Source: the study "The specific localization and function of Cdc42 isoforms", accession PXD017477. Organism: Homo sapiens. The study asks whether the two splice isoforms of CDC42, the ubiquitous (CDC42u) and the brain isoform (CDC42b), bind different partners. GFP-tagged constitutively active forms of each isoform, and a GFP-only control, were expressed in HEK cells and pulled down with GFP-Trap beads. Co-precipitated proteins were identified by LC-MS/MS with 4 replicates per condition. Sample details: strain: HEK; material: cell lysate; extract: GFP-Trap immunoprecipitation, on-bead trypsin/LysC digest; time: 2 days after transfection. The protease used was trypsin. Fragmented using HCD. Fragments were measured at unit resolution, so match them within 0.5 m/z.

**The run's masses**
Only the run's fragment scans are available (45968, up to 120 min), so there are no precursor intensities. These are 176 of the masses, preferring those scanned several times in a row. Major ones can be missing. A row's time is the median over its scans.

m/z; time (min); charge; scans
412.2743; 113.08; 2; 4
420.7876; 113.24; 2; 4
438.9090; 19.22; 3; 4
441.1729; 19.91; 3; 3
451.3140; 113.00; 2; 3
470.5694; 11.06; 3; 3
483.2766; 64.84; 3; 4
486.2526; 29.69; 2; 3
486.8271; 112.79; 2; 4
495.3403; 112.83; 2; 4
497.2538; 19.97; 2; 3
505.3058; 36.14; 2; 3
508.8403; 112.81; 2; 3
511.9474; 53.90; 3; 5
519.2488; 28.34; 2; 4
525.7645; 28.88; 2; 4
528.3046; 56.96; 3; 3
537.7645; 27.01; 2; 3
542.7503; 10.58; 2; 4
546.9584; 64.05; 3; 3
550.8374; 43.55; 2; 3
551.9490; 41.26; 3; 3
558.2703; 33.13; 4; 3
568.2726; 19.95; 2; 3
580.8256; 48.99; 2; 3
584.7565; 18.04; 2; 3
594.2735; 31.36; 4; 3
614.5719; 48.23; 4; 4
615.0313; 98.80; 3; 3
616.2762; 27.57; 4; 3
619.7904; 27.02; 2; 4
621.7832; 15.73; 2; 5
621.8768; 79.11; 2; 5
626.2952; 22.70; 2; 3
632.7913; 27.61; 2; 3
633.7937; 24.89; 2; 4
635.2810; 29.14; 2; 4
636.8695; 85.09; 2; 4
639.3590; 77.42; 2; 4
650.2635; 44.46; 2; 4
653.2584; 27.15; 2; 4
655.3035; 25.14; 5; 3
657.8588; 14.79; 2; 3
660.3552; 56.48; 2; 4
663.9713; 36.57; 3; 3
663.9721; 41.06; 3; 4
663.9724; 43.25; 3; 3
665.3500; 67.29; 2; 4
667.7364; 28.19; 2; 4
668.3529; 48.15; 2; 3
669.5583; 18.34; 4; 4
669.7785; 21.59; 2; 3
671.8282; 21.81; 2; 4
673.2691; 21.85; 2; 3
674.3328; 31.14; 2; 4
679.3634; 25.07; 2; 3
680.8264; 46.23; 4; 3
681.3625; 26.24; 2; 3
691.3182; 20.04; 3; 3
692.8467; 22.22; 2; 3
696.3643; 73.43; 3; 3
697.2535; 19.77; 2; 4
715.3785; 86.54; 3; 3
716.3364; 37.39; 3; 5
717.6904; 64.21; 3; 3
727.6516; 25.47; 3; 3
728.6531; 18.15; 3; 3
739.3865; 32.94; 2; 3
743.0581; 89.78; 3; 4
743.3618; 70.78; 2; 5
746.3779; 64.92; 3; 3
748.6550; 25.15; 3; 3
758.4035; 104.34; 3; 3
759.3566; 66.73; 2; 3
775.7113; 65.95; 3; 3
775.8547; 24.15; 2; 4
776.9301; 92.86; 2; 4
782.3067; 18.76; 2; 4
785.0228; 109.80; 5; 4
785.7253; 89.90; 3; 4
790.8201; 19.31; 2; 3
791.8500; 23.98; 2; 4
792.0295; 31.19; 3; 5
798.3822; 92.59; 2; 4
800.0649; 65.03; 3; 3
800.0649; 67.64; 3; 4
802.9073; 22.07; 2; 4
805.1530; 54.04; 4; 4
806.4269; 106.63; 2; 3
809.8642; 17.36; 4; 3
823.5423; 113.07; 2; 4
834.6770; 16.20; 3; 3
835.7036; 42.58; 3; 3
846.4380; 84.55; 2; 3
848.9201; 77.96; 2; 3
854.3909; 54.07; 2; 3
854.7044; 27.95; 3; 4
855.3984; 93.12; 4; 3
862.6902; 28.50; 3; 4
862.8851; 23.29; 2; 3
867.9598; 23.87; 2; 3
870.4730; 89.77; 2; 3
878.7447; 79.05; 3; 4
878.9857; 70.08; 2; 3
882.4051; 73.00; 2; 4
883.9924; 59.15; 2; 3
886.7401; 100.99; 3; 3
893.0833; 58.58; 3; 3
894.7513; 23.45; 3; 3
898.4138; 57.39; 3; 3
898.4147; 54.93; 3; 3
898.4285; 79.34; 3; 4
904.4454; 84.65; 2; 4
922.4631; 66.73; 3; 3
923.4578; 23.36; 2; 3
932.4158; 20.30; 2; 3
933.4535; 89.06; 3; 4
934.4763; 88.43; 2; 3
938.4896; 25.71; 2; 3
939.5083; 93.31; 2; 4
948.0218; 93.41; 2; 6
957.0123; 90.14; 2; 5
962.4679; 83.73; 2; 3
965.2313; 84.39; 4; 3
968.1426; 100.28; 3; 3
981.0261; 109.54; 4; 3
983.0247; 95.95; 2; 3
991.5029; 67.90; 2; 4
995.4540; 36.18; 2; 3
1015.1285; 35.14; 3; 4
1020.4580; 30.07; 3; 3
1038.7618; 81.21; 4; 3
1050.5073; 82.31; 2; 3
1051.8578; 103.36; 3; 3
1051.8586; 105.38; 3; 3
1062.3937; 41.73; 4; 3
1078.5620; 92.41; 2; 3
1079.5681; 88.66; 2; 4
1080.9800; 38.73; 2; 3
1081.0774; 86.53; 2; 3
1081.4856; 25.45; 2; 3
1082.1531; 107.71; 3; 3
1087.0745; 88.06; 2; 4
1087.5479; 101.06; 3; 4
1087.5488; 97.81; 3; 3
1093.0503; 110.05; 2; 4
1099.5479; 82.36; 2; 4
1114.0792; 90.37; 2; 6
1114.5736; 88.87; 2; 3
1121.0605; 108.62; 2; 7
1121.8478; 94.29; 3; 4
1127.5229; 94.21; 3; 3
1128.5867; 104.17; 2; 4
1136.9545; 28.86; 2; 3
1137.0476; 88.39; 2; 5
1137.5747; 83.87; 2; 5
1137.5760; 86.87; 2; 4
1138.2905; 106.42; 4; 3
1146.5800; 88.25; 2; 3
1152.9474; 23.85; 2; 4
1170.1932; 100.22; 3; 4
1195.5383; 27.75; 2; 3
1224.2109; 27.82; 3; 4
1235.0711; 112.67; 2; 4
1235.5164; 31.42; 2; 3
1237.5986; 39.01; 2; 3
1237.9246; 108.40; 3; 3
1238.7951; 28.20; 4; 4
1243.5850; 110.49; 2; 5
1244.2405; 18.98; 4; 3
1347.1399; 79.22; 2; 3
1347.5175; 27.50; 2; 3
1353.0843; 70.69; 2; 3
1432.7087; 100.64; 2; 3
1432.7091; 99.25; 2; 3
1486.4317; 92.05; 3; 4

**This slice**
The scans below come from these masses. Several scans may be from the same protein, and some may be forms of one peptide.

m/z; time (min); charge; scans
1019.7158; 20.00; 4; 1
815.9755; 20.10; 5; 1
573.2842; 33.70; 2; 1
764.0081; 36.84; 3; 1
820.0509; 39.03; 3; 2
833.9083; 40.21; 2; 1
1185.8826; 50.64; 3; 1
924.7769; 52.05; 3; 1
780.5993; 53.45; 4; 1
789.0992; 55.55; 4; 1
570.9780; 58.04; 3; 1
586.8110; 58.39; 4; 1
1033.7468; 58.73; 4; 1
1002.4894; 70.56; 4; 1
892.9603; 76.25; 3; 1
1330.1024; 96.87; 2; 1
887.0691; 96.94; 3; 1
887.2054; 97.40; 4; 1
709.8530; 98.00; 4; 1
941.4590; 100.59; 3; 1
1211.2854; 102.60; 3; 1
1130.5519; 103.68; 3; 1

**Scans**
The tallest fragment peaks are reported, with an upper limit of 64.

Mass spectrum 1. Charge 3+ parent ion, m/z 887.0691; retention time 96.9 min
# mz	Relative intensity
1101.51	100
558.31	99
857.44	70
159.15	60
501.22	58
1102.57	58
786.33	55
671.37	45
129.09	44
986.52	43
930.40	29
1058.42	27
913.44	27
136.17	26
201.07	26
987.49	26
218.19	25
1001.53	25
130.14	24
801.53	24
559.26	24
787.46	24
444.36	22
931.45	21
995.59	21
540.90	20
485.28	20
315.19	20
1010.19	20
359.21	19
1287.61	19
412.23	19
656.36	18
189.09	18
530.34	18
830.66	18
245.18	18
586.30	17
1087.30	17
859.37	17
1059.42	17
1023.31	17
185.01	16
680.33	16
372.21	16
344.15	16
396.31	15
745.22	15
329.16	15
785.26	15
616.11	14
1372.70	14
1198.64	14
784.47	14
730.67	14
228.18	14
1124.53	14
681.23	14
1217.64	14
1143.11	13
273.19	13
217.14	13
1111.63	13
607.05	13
Peak labels:
ion	m/z
y1-H2O	129.09
imm(W)	159.15
b2	189.09
y2-NH3	201.07
y2	218.19
b4	359.21
y4	501.22
y5	558.31
y5 isotope	559.26
y6	671.37
b8	745.22
y7	786.33
y7 isotope	787.46
y14 2+	801.53
y8	857.44
b9	859.37
b10-NH3	913.44
b10	930.40
b10 isotope	931.45
y9	986.52
y9 isotope	987.49
b11	1001.53
b12	1058.42
b12 isotope	1059.42
y10	1101.51
y10 isotope	1102.57
y11	1287.61
b15	1372.70
Assignment: MGIGLGSENAAGPCNWDEADIGPWAK (0.90)

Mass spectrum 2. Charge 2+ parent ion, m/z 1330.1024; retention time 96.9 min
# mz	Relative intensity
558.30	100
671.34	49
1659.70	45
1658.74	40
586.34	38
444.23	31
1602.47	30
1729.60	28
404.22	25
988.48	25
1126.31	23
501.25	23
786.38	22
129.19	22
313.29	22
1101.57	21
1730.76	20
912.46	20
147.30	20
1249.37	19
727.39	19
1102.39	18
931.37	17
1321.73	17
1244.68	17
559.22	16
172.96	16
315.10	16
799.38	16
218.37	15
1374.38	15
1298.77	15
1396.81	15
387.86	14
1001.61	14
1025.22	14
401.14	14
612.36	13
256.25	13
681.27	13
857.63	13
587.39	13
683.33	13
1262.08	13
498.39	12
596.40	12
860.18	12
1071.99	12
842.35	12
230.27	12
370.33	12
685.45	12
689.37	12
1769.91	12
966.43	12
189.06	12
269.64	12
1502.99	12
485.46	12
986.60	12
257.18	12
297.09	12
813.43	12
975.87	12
Same neutral mass as scan 1, at another charge and at about the same time. Shared peaks include scan 1's b2, b11, y4, y5, y6, y7, y9 and y10.
Peak labels:
ion	m/z
y1-H2O	129.19
b2	189.06
y3	404.22
a5	444.23
y4	501.25
y5	558.30
y5 isotope	559.22
y6	671.34
b8-H2O	727.39
y7	786.38
b9-NH3	842.35
b10-H2O	912.46
y9	986.60
b11	1001.61
y10	1101.57
y10 isotope	1102.39
y15	1658.74
y15 isotope	1659.70
Assignment: MGIGLGSENAAGPCNWDEADIGPWAK (0.90)

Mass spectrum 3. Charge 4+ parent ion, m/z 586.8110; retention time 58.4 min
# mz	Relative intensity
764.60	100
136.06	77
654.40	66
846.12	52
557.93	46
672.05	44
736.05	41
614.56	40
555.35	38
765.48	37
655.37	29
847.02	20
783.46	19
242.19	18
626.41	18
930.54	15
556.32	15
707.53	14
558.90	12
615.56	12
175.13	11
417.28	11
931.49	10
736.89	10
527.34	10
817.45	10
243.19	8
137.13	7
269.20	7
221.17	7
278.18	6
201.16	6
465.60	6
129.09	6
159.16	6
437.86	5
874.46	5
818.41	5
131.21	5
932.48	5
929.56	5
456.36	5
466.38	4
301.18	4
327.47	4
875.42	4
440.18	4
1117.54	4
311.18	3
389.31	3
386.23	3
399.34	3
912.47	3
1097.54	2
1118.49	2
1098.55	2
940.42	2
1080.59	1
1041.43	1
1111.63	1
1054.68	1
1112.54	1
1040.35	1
Peak labels:
ion	m/z
imm(Y)	136.06
y1	175.13
b5 2+	278.18
y3-H2O	399.34
y3	417.28
b8 2+	437.86
b4	456.36
a5	527.34
b5	555.35
b5 isotope	556.32
y9 2+	557.93
y10 2+	614.56
a6	626.41
b6	654.40
b6 isotope	655.37
y11 2+	672.05
y12 2+	707.53
y13 2+	736.05
y14 2+	764.60
y6-H2O	783.46
b7	817.45
b7 isotope	818.41
y15 2+	846.12
b8	874.46
b8 isotope	875.42
y7-NH3	912.47
y7	929.56
y9-NH3	1097.54
y9-NH3 isotope	1098.55
b11	1117.54
b11 isotope	1118.49
Assignment: VRPCVVYGGADIGQQIRDLER (0.90)

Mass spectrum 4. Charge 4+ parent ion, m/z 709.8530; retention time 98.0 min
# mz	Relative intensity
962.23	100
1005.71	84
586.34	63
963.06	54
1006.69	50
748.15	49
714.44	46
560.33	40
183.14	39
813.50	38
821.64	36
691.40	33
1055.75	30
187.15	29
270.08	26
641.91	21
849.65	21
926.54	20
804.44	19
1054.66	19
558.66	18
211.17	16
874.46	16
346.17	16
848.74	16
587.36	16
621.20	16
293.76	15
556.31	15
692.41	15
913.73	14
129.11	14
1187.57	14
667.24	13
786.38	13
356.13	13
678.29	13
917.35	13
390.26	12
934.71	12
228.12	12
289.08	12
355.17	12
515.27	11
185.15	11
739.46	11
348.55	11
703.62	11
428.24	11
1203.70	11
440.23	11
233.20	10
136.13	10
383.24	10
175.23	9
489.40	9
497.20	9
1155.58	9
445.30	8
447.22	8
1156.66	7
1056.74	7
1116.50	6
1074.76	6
Peak labels:
ion	m/z
imm(Y)	136.13
y1	175.23
b3	270.08
y7 2+	346.17
a4	355.17
b4	383.24
y4	390.26
b5	440.23
b6	497.20
y6	560.33
y18 3+	641.91
y7	691.40
y7 isotope	692.41
y13 2+ or y20 3+	703.62
y8	804.44
y17 2+	913.73
y18 2+	962.23
y19 2+	1005.71
y10	1054.66
y11	1155.58
y11 isotope	1156.66
Assignment: GDPLGGCQVSPEGYAHLTHLLMGLASGR (0.90)

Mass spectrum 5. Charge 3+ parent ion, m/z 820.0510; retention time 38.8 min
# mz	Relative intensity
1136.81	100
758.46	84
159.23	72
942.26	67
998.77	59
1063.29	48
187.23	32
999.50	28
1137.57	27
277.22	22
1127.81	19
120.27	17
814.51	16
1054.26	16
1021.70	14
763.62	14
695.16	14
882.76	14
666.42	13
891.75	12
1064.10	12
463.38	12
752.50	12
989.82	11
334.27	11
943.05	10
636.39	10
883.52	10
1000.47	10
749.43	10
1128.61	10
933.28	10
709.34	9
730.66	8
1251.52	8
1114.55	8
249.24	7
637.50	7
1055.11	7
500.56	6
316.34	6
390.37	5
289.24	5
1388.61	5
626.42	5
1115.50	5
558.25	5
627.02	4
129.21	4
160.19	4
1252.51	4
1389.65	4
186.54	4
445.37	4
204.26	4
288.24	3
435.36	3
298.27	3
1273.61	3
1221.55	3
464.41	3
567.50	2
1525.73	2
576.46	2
Peak labels:
ion	m/z
y2-NH3	187.23
y2	204.26
b2	249.24
y15 2+	730.66
b22 3+	752.50
y8	763.62
y18 2+ or b17-H2O 2+	882.76
b17 2+	891.75
b9 or b19 2+	999.50
b22 2+	1127.81
y13	1273.61
Assignment: M(ox)TMEKGMSSGEGLPSRSSQVSAGK (0.80); else MTM(ox)EKGMSSGEGLPSRSSQVSAGK (0.05)

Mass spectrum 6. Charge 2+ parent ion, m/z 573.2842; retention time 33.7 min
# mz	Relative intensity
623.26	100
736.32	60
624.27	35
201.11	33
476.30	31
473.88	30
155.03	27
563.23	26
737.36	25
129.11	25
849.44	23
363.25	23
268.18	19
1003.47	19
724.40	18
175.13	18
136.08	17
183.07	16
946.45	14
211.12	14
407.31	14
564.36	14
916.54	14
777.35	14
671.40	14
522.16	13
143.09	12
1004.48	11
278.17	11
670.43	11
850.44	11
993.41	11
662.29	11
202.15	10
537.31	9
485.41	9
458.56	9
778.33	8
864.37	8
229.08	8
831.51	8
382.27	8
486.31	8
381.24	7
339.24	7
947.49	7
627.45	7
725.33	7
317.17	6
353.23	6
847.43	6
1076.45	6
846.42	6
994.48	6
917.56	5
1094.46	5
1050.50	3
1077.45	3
Peak labels:
ion	m/z
b2	143.09
y1	175.13
b3-NH3	183.07
y2	278.17
a5	382.27
y3	407.31
y8 2+	473.88
y4	522.16
y5	623.26
y5 isotope	624.27
y6	736.32
y6 isotope	737.36
y7-H2O	831.51
y7	849.44
y8	946.45
y8 isotope	947.49
y9	1003.47
y9 isotope	1004.48
Assignment: AAGPLLTDECR (0.90)

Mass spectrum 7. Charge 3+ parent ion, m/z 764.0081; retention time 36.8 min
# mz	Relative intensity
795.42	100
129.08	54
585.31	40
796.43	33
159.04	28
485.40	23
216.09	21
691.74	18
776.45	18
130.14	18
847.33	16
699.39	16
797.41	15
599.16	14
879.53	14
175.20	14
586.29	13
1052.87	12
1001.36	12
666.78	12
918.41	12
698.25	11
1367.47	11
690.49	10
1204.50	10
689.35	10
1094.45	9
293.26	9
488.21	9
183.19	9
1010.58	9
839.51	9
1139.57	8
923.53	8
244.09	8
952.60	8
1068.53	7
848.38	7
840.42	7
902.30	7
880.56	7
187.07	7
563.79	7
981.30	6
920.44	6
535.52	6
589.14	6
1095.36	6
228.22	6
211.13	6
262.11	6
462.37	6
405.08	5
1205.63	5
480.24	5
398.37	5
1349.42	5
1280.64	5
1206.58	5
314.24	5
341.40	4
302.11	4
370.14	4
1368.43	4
Peak labels:
ion	m/z
imm(W)	159.04
y1	175.20
a2	262.11
y5 2+	293.26
y7 2+	398.37
b3	405.08
y8 2+	462.37
y4	488.21
y5	585.31
y5 isotope	586.29
y10 2+	599.16
y6	698.25
y7	795.42
y7 isotope	796.43
b7-NH3	847.33
b7-NH3 isotope	848.38
y15 2+	879.53
y8	923.53
y17 2+	1001.36
y9	1010.58
y18 2+	1052.87
b9	1094.45
b9 isotope	1095.36
b11-H2O	1349.42
b11	1367.47
b11 isotope	1368.43
Assignment: WCDKSDEDDWSKPLPPSER (0.90)

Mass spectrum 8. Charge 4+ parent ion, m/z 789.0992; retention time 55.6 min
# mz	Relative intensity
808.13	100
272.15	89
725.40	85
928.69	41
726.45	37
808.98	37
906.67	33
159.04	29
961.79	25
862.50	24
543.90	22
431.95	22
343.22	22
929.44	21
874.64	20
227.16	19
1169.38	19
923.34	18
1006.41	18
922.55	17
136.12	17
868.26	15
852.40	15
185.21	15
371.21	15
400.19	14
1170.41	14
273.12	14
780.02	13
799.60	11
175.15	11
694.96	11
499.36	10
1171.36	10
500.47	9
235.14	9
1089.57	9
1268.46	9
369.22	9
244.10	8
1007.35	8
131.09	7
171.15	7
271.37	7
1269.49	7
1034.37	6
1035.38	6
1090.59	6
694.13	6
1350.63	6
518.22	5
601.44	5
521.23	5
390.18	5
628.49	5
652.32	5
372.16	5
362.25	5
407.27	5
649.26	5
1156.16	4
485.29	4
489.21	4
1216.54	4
Peak labels:
ion	m/z
a2	131.09
imm(Y)	136.12
y1	175.15
a3	244.10
b3	272.15
a4	343.22
b4	371.21
b4 isotope	372.16
y3	400.19
y7 2+	431.95
y4	499.36
y9 2+	543.90
y10 2+	601.44
y5	628.49
b6	649.26
y6	725.40
y6 isotope	726.45
y13 2+	808.13
y7	862.50
y22 3+	928.69
y23 3+	961.79
b17 2+	1034.37
Assignment: TGLVYDQNM[+15.9949]M[+15.9949]NHCNLWDSHHPEVPQR (0.90)

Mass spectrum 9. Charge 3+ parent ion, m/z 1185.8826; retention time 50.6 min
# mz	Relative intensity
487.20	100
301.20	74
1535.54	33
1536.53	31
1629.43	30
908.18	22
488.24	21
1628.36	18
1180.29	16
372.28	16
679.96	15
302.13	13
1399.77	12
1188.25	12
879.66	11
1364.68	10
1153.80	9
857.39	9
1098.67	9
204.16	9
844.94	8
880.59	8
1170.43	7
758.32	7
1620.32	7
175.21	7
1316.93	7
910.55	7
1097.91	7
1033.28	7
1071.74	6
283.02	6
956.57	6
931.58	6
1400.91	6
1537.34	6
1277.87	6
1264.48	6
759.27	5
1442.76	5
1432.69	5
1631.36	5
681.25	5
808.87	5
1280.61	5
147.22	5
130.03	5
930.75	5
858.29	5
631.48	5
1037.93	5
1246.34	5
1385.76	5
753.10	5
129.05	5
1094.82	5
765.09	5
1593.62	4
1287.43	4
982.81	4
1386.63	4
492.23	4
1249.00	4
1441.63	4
Peak labels:
ion	m/z
y1-H2O	129.05
y1-NH3	130.03
y1	147.22
y2	204.16
y3	301.20
y4	372.28
b4	487.20
b4 isotope	488.24
b12 2+	679.96
y8	758.32
b8	857.39
b8 isotope	858.29
b17 2+	879.66
b18 2+	908.18
b19 2+	956.57
prec-H2O 3+	1180.29
b28 2+	1399.77
y32 2+	1535.54
b33 2+	1628.36
Assignment: SRQDPGTDRTEDSGLAAGPPEAAGENFAPCSVAPGK (0.90)

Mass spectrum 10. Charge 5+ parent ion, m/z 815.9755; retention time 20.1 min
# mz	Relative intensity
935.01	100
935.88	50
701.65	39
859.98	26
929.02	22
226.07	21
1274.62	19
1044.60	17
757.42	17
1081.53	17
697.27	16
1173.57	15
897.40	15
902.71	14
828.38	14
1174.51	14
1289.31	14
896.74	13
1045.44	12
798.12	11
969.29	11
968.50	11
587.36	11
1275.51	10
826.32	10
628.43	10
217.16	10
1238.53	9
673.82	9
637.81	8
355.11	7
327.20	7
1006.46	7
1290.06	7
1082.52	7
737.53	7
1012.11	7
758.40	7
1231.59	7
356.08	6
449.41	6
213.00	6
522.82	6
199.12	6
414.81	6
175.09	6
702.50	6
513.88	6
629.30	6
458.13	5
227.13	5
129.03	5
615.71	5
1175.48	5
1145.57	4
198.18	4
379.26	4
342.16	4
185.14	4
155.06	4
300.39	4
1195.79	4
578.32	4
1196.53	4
Peak labels:
ion	m/z
y1	175.09
b2-H2O	199.12
b2	217.16
y3 2+	226.07
b3-H2O	355.11
b7 2+	379.26
b8 2+	414.81
b10 2+	522.82
b11 2+	587.36
b6	628.43
b12 2+	637.81
y11 2+	673.82
y6	737.53
b7	757.42
b7 isotope	758.40
y23 3+	826.32
b8	828.38
y24 3+	859.98
b9-H2O	897.40
y25 3+ or y16 2+	902.71
y26 3+	935.01
y27 3+	968.50
b10	1044.60
b10 isotope	1045.44
y9	1081.53
y9 isotope	1082.52
a11	1145.57
b11	1173.57
b11 isotope	1174.51
y23 2+	1238.53
b12	1274.62
b12 isotope	1275.51
y24 2+	1289.31
Assignment: TDRVGVEASEETPQTSSSSARPGTPSDHQSQEASQFER (0.90)

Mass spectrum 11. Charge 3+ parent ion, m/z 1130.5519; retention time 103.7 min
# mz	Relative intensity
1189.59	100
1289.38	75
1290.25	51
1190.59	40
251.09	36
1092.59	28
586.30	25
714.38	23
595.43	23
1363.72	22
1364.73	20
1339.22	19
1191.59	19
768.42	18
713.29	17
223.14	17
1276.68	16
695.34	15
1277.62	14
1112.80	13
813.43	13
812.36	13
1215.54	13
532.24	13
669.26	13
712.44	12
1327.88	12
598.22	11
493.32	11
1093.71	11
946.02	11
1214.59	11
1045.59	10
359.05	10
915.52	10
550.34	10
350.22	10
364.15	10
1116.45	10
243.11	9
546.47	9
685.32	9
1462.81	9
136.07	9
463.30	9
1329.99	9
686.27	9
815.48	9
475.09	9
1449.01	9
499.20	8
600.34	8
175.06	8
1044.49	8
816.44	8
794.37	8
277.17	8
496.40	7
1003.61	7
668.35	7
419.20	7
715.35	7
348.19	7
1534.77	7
Peak labels:
ion	m/z
imm(Y)	136.07
y1	175.06
a2	223.14
b2	251.09
b3	364.15
b4	493.32
y4	496.40
b5-H2O	532.24
b5	550.34
y11 2+	595.43
a6	685.32
y6-NH3 or b6-H2O	695.34
y6	712.44
b6	713.29
b7-H2O	794.37
b7	812.36
y18-H2O 2+	946.02
y10	1092.59
y10 isotope	1093.71
y11	1189.59
y11 isotope	1190.59
y12	1276.68
y12 isotope	1277.62
y25 2+	1289.38
y26 2+	1339.22
y13	1363.72
y13 isotope	1364.73
y28 2+	1449.01
y14	1462.81
Assignment: SYIEGYVPSQ[+0.9840]ADVAVFEAVSSPPPADLCHALR (0.35)

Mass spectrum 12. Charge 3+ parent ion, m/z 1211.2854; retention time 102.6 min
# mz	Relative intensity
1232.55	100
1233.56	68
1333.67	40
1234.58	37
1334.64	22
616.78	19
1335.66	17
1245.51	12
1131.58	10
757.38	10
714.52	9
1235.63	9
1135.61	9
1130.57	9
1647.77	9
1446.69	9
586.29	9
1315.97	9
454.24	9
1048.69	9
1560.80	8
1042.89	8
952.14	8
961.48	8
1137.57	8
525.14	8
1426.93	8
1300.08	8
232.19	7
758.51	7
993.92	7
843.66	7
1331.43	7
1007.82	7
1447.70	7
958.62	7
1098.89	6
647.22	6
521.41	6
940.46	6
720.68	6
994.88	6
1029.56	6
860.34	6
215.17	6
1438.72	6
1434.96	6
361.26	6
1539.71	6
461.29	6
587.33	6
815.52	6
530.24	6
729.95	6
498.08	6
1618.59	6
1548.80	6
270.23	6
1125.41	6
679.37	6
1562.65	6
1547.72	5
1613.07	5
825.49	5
Peak labels:
ion	m/z
y2-NH3	215.17
y2	232.19
y3	361.26
b4	461.29
b5-H2O	530.24
y12 2+	616.78
b6	647.22
y7	757.38
y8	860.34
y9	961.48
b20 2+	1042.89
b10	1130.57
y11	1135.61
y12	1232.55
y12 isotope	1233.56
b11	1245.51
y13	1333.67
y13 isotope	1334.64
y14	1446.69
y14 isotope	1447.70
y15	1547.72
y15 isotope	1548.80
b14	1560.80
b15	1647.77
Assignment: LSEMSVTLLRDPSMSPLGVATLTPSSTCPSLVEGR (0.90)

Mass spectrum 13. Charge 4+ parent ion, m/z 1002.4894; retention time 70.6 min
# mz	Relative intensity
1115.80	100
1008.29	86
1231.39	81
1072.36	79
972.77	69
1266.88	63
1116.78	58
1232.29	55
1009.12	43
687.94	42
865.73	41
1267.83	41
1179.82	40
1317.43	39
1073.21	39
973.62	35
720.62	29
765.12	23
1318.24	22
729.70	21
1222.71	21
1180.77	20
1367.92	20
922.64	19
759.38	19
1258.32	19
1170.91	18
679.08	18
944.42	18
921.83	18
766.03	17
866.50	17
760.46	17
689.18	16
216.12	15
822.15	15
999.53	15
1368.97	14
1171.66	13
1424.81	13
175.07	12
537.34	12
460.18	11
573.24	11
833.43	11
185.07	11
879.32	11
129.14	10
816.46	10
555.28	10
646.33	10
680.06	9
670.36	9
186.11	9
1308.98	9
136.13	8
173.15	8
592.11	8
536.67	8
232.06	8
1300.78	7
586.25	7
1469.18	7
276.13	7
Peak labels:
ion	m/z
y1	175.07
y3	460.18
b10 2+	536.67
b6-H2O	555.28
b6	573.24
b13 2+	687.94
b7	759.38
b8	816.46
y13 2+	822.15
y14 2+	865.73
b9	944.42
y16 2+	972.77
y17 2+	1008.29
y18 2+ or b10	1072.36
y19 2+	1115.80
y20 2+	1179.82
y21 2+	1231.39
y22 2+	1266.88
y23 2+	1317.43
y24 2+	1367.92
y25 2+	1424.81
Assignment: LPSSSTWGQQSNTTACQSQATLSLAEIQKLEEERER (0.90)

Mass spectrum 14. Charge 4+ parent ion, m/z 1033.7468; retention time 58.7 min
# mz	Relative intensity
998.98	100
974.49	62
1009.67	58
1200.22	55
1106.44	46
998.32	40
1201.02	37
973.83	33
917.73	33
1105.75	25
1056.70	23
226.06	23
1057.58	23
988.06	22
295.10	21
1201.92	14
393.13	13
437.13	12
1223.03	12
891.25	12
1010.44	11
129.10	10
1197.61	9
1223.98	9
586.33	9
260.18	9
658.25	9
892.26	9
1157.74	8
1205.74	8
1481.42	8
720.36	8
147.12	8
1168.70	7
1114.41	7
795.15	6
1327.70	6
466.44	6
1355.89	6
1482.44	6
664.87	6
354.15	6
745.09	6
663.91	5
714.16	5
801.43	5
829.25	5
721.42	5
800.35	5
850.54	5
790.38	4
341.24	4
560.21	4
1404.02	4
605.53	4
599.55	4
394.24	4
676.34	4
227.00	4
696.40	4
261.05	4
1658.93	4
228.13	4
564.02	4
Peak labels:
ion	m/z
y1-H2O	129.10
y1	147.12
y2	260.18
b5-H3PO4	437.13
y9 2+	564.02
b11 2+ or b12-H3PO4 2+	586.33
y10 2+	599.55
b8-H3PO4	720.36
b8-H3PO4 isotope	721.42
a8	790.38
b8-H2O	800.35
y27 3+	988.06
prec-H3PO4 4+	1009.67
y18 2+	1056.70
y30 3+ or y19-NH3 2+	1105.75
y20 2+	1157.74
y10	1197.61
y33 3+	1200.22
y24 2+	1355.89
y27 2+	1481.42
Assignment: AAPQS(ph)PSVPKKPGPPVLSSDPNMLSNEEAGHHFEQMLK (0.75); else AAPQSPS(ph)VPKKPGPPVLSSDPNMLSNEEAGHHFEQMLK (0.10)

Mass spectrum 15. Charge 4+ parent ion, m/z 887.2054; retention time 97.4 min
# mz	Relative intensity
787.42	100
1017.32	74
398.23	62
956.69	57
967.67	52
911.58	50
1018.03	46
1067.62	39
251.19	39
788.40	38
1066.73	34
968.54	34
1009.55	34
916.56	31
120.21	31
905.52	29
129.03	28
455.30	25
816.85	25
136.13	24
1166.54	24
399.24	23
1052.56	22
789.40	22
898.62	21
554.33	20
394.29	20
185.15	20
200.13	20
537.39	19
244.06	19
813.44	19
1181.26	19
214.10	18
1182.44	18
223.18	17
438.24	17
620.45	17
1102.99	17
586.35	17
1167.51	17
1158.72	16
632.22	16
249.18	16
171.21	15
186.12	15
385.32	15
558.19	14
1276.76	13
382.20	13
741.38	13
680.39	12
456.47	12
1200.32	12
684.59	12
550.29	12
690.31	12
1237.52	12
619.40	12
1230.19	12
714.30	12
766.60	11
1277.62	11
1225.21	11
Peak labels:
ion	m/z
imm(F)	120.21
y1-H2O	129.03
b2	171.21
a3	200.13
y2	244.06
b5-NH3	438.24
b5	455.30
b6-NH3	537.39
b6	554.33
b9	813.44
y8	905.52
y17 2+	967.67
y18 2+	1017.32
y9	1052.56
y19 2+	1066.73
y21 2+	1181.26
y11	1276.76
y11 isotope	1277.62
Assignment: AVGNIVTGTDEQTQVVLNCDVLSHFPNLLSHPK (0.90)

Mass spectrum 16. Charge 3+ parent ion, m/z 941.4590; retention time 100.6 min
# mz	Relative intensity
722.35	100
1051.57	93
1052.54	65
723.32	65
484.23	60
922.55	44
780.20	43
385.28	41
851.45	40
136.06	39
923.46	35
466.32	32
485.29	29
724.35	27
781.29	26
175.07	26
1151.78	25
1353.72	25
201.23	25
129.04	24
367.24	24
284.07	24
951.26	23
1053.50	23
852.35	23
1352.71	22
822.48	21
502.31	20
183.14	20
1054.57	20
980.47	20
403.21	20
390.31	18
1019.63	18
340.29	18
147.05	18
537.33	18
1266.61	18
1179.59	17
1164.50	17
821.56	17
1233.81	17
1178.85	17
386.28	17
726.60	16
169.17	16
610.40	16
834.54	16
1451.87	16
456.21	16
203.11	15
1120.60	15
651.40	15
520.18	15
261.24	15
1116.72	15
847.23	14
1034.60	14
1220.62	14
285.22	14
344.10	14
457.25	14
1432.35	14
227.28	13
Peak labels:
ion	m/z
imm(Y)	136.06
y1	175.07
b2	261.24
y3	390.31
b5-H2O	484.23
b5	502.31
y4-NH3	520.18
y4	537.33
y6	780.20
y6 isotope	781.29
y14 2+	821.56
b15 2+	822.48
y7	851.45
y7 isotope	852.35
y8	980.47
y9	1051.57
y9 isotope	1052.54
b11-NH3	1164.50
y10	1179.59
Assignment: IFLAGKDGCLYEVAYQAEAGWFSQR (0.90)

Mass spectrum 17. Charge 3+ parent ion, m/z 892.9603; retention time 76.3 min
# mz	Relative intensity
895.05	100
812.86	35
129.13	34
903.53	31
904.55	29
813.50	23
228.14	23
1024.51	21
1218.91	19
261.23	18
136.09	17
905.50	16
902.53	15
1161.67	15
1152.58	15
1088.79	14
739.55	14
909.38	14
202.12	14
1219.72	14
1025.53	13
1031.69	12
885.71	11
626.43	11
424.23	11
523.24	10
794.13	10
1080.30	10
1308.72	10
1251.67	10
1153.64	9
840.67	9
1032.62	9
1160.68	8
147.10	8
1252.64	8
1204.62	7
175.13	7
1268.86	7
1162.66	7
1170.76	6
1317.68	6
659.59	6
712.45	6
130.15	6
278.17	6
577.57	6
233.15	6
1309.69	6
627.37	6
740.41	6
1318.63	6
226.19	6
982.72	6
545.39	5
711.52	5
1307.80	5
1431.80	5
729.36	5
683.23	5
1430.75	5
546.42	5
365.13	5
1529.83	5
Peak labels: none
Assignment: no confident match

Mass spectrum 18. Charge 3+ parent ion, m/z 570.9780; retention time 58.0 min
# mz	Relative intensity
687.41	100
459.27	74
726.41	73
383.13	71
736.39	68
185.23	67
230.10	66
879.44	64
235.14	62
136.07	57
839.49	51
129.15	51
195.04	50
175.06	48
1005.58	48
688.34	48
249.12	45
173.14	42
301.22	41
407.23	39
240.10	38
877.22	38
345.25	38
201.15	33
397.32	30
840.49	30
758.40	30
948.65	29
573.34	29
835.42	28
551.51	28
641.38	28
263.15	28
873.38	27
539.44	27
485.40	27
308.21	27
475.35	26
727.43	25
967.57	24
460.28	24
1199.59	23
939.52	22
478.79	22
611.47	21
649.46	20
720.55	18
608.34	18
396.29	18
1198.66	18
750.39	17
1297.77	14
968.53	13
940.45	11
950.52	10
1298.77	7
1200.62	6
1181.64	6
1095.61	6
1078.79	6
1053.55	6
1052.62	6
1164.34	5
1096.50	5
Peak labels:
ion	m/z
y1-H2O	129.15
b2	230.10
b3	301.22
b4-H2O	396.29
y3	397.32
y8-H2O 2+	475.35
y9-H2O 2+	539.44
y5	611.47
y11 2+	649.46
y6	726.41
y6 isotope	727.43
y7	839.49
y7 isotope	840.49
y8-NH3	950.52
y8	967.57
y8 isotope	968.53
y9	1095.61
y9 isotope	1096.50
y10-NH3	1181.64
y10	1198.66
y11	1297.77
y11 isotope	1298.77
Assignment: TQAIVCQQLDLTHLK (0.90)

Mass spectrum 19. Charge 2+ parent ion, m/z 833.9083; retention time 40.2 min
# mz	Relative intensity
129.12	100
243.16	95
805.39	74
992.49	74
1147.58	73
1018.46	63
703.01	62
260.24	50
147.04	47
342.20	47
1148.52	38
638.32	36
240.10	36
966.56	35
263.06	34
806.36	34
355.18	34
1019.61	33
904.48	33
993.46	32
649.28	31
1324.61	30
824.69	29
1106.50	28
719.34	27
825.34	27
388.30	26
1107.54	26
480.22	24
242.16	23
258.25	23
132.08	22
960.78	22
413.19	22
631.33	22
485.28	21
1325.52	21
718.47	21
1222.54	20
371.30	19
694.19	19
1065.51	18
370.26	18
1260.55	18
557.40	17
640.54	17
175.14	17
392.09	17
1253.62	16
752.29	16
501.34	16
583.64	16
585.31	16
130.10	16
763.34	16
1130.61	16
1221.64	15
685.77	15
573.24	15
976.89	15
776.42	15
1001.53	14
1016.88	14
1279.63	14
Peak labels:
ion	m/z
y1-H2O	129.12
y1	147.04
y2-H2O	242.16
y2-NH3	243.16
y2	260.24
b2	263.06
y3-H2O	370.26
y3-NH3	371.30
y3	388.30
b3	392.09
y4	501.34
b5-H2O	631.33
y11 2+	638.32
b5	649.28
y12 2+	703.01
y6	718.47
b6	763.34
y7	805.39
y7 isotope	806.36
prec-H2O 2+	824.69
y8	904.48
y9-NH3	1001.53
y9	1018.46
y9 isotope	1019.61
y10	1147.58
y10 isotope	1148.52
b11	1279.63
Assignment: FDEKENVSNCIQLK (0.90)

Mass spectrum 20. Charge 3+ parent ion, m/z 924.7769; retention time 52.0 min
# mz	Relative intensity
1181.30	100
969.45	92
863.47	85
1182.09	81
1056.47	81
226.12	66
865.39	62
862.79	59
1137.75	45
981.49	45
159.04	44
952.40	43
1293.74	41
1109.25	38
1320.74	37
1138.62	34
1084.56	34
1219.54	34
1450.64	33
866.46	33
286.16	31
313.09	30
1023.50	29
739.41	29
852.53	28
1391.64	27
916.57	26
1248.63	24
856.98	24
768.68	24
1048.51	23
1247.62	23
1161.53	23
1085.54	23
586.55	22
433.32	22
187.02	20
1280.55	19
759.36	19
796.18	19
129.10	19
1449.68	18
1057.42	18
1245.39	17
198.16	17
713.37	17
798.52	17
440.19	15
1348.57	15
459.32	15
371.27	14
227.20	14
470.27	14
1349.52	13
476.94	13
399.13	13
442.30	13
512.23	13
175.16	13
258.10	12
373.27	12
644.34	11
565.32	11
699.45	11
Peak labels:
ion	m/z
imm(W)	159.04
y1	175.16
b2	187.02
y9 2+	433.32
y5-H2O	459.32
y10 2+ or y5	476.94
b10 2+ or y11 2+	512.23
y25 3+	862.79
y9	865.39
y9 isotope	866.46
y10	952.40
y11 or b10	1023.50
y21 2+	1109.25
y22 2+	1137.75
y23 2+	1181.30
y24 2+	1245.39
b12	1248.63
y13	1280.55
y25 2+	1293.74
Assignment: SVPQSGPTVR(me)PQEDAWASPGAYGMGGR (0.70)

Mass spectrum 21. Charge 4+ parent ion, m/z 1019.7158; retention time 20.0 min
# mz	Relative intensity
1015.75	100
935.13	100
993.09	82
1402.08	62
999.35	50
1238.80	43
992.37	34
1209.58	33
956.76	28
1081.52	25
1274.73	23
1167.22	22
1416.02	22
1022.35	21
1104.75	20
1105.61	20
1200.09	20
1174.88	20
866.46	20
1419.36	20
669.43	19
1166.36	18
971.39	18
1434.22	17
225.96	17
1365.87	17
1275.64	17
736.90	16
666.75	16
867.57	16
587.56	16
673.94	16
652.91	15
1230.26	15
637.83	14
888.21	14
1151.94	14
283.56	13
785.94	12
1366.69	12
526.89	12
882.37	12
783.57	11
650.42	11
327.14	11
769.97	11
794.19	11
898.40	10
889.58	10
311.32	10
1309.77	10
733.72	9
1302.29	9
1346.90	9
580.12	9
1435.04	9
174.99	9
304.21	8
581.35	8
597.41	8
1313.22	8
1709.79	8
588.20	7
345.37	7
Same neutral mass as scan 10, at another charge and at about the same time. Shared peaks include scan 10's b11 2+, b12, b12 2+, y1, y9, y11 2+, y23 2+ and y26 3+.
Peak labels:
ion	m/z
y1	174.99
y2	304.21
a3	345.37
b11 2+	587.56
b12 2+	637.83
y11 2+	673.94
y7	866.46
b17 2+	888.21
b9-NH3	898.40
y26 3+	935.13
b28 3+	956.76
b29 3+	999.35
y9	1081.52
y21 2+	1151.94
y10	1209.58
y23 2+	1238.80
b12	1274.73
b12 isotope	1275.64
b27 2+	1365.87
y26 2+	1402.08
b28 2+	1434.22
Assignment: TDRVGVEASEETPQTSSSSARPGTPSDHQSQEASQFER (0.90)

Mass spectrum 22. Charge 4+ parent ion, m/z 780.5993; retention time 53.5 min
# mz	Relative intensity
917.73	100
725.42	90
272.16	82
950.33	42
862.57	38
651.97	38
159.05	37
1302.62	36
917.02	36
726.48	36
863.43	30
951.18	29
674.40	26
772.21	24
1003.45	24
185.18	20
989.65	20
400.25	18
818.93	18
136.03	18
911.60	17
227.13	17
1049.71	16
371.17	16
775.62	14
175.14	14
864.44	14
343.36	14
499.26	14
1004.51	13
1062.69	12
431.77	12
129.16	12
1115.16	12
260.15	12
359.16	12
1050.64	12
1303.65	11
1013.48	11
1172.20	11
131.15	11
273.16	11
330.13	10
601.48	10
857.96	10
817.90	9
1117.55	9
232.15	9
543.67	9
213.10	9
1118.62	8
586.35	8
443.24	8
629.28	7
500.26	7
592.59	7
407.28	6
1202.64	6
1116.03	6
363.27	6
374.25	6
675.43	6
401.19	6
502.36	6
Peak labels:
ion	m/z
a2	131.15
imm(Y)	136.03
y1	175.14
b3	272.16
y6 2+	363.27
b4	371.17
y3	400.25
y3 isotope	401.19
y7 2+	431.77
y4	499.26
y10 2+	592.59
y6	725.42
y6 isotope	726.48
y7	862.57
y22 3+	917.02
y23 3+	950.33
y17 2+	1049.71
y18 2+	1115.16
y19 2+	1172.20
Assignment: TGLVYDQNMM[+15.9949]NHCNLWD[-18.0106]SHHPEVPQR (0.20); else TGLVYD[-18.0106]QNM[+15.9949]MNHCNLWDSHHPEVPQR (0.10); else TGLVYD[-18.0106]QNMM[+15.9949]NHCNLWDSHHPEVPQR (0.05)

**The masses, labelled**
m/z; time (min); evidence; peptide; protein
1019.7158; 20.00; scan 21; TDRVGVEASEETPQTSSSSARPGTPSDHQSQEASQFER; GIGYF2
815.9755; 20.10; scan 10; TDRVGVEASEETPQTSSSSARPGTPSDHQSQEASQFER; GIGYF2
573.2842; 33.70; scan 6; AAGPLLTDECR; MACROD1
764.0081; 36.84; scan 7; WCDKSDEDDWSKPLPPSER; DDX3X
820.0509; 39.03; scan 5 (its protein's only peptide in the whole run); M(ox)TMEKGMSSGEGLPSRSSQVSAGK (site uncertain); TASP1 (rests on one peptide)
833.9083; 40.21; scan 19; FDEKENVSNCIQLK; MCTS1
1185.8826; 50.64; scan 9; SRQDPGTDRTEDSGLAAGPPEAAGENFAPCSVAPGK; FLYWCH2
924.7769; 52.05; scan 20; SVPQSGPTVR(me)PQEDAWASPGAYGMGGR (uncertain); BAG4, if the peptide is right
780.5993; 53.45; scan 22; TGLVYDQNMM[+15.9949]NHCNLWD[-18.0106]SHHPEVPQR (only a guess); HDAC6, if the peptide is right
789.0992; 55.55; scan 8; TGLVYDQNM[+15.9949]M[+15.9949]NHCNLWDSHHPEVPQR; HDAC6
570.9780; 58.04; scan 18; TQAIVCQQLDLTHLK; ABCE1
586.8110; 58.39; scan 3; VRPCVVYGGADIGQQIRDLER; DDX3X (or a close relative)
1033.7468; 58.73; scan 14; AAPQS(ph)PSVPKKPGPPVLSSDPNMLSNEEAGHHFEQMLK (uncertain); NUP155, if the peptide is right
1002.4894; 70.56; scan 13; LPSSSTWGQQSNTTACQSQATLSLAEIQKLEEERER; GIGYF2
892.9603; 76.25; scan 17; unknown; -
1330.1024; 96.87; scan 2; MGIGLGSENAAGPCNWDEADIGPWAK; MAGED2
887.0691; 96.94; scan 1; MGIGLGSENAAGPCNWDEADIGPWAK; MAGED2
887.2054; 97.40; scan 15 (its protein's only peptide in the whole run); AVGNIVTGTDEQTQVVLNCDVLSHFPNLLSHPK; KPNA3 (rests on one peptide)
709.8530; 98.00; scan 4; GDPLGGCQVSPEGYAHLTHLLMGLASGR; HDAC6
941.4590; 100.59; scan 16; IFLAGKDGCLYEVAYQAEAGWFSQR; NUP155
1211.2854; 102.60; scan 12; LSEMSVTLLRDPSMSPLGVATLTPSSTCPSLVEGR; KIF1A
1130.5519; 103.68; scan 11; SYIEGYVPSQ[+0.9840]ADVAVFEAVSSPPPADLCHALR (only a guess); EEF1B2, if the peptide is right

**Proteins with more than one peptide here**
- Scans 3 and 7: 2 peptides of ATP-dependent RNA helicase DDX3X (DDX3X, O00571). These scans cover residues 127-145 and 295-315 of its 662 residues. 1 of the peptides could also come from a close relative.
- Scans 4 and 8: 2 peptides of Protein deacetylase HDAC6 (HDAC6, Q9UBN7). These scans cover residues 481-506 and 746-773 of its 1215 residues. Scan 22 may belong here too.
- Scans 10, 13 and 21: 2 peptides of GRB10-interacting GYF protein 2 (GIGYF2, Q6Y7W6). These scans cover residues 359-396 and 923-958 of its 1299 residues.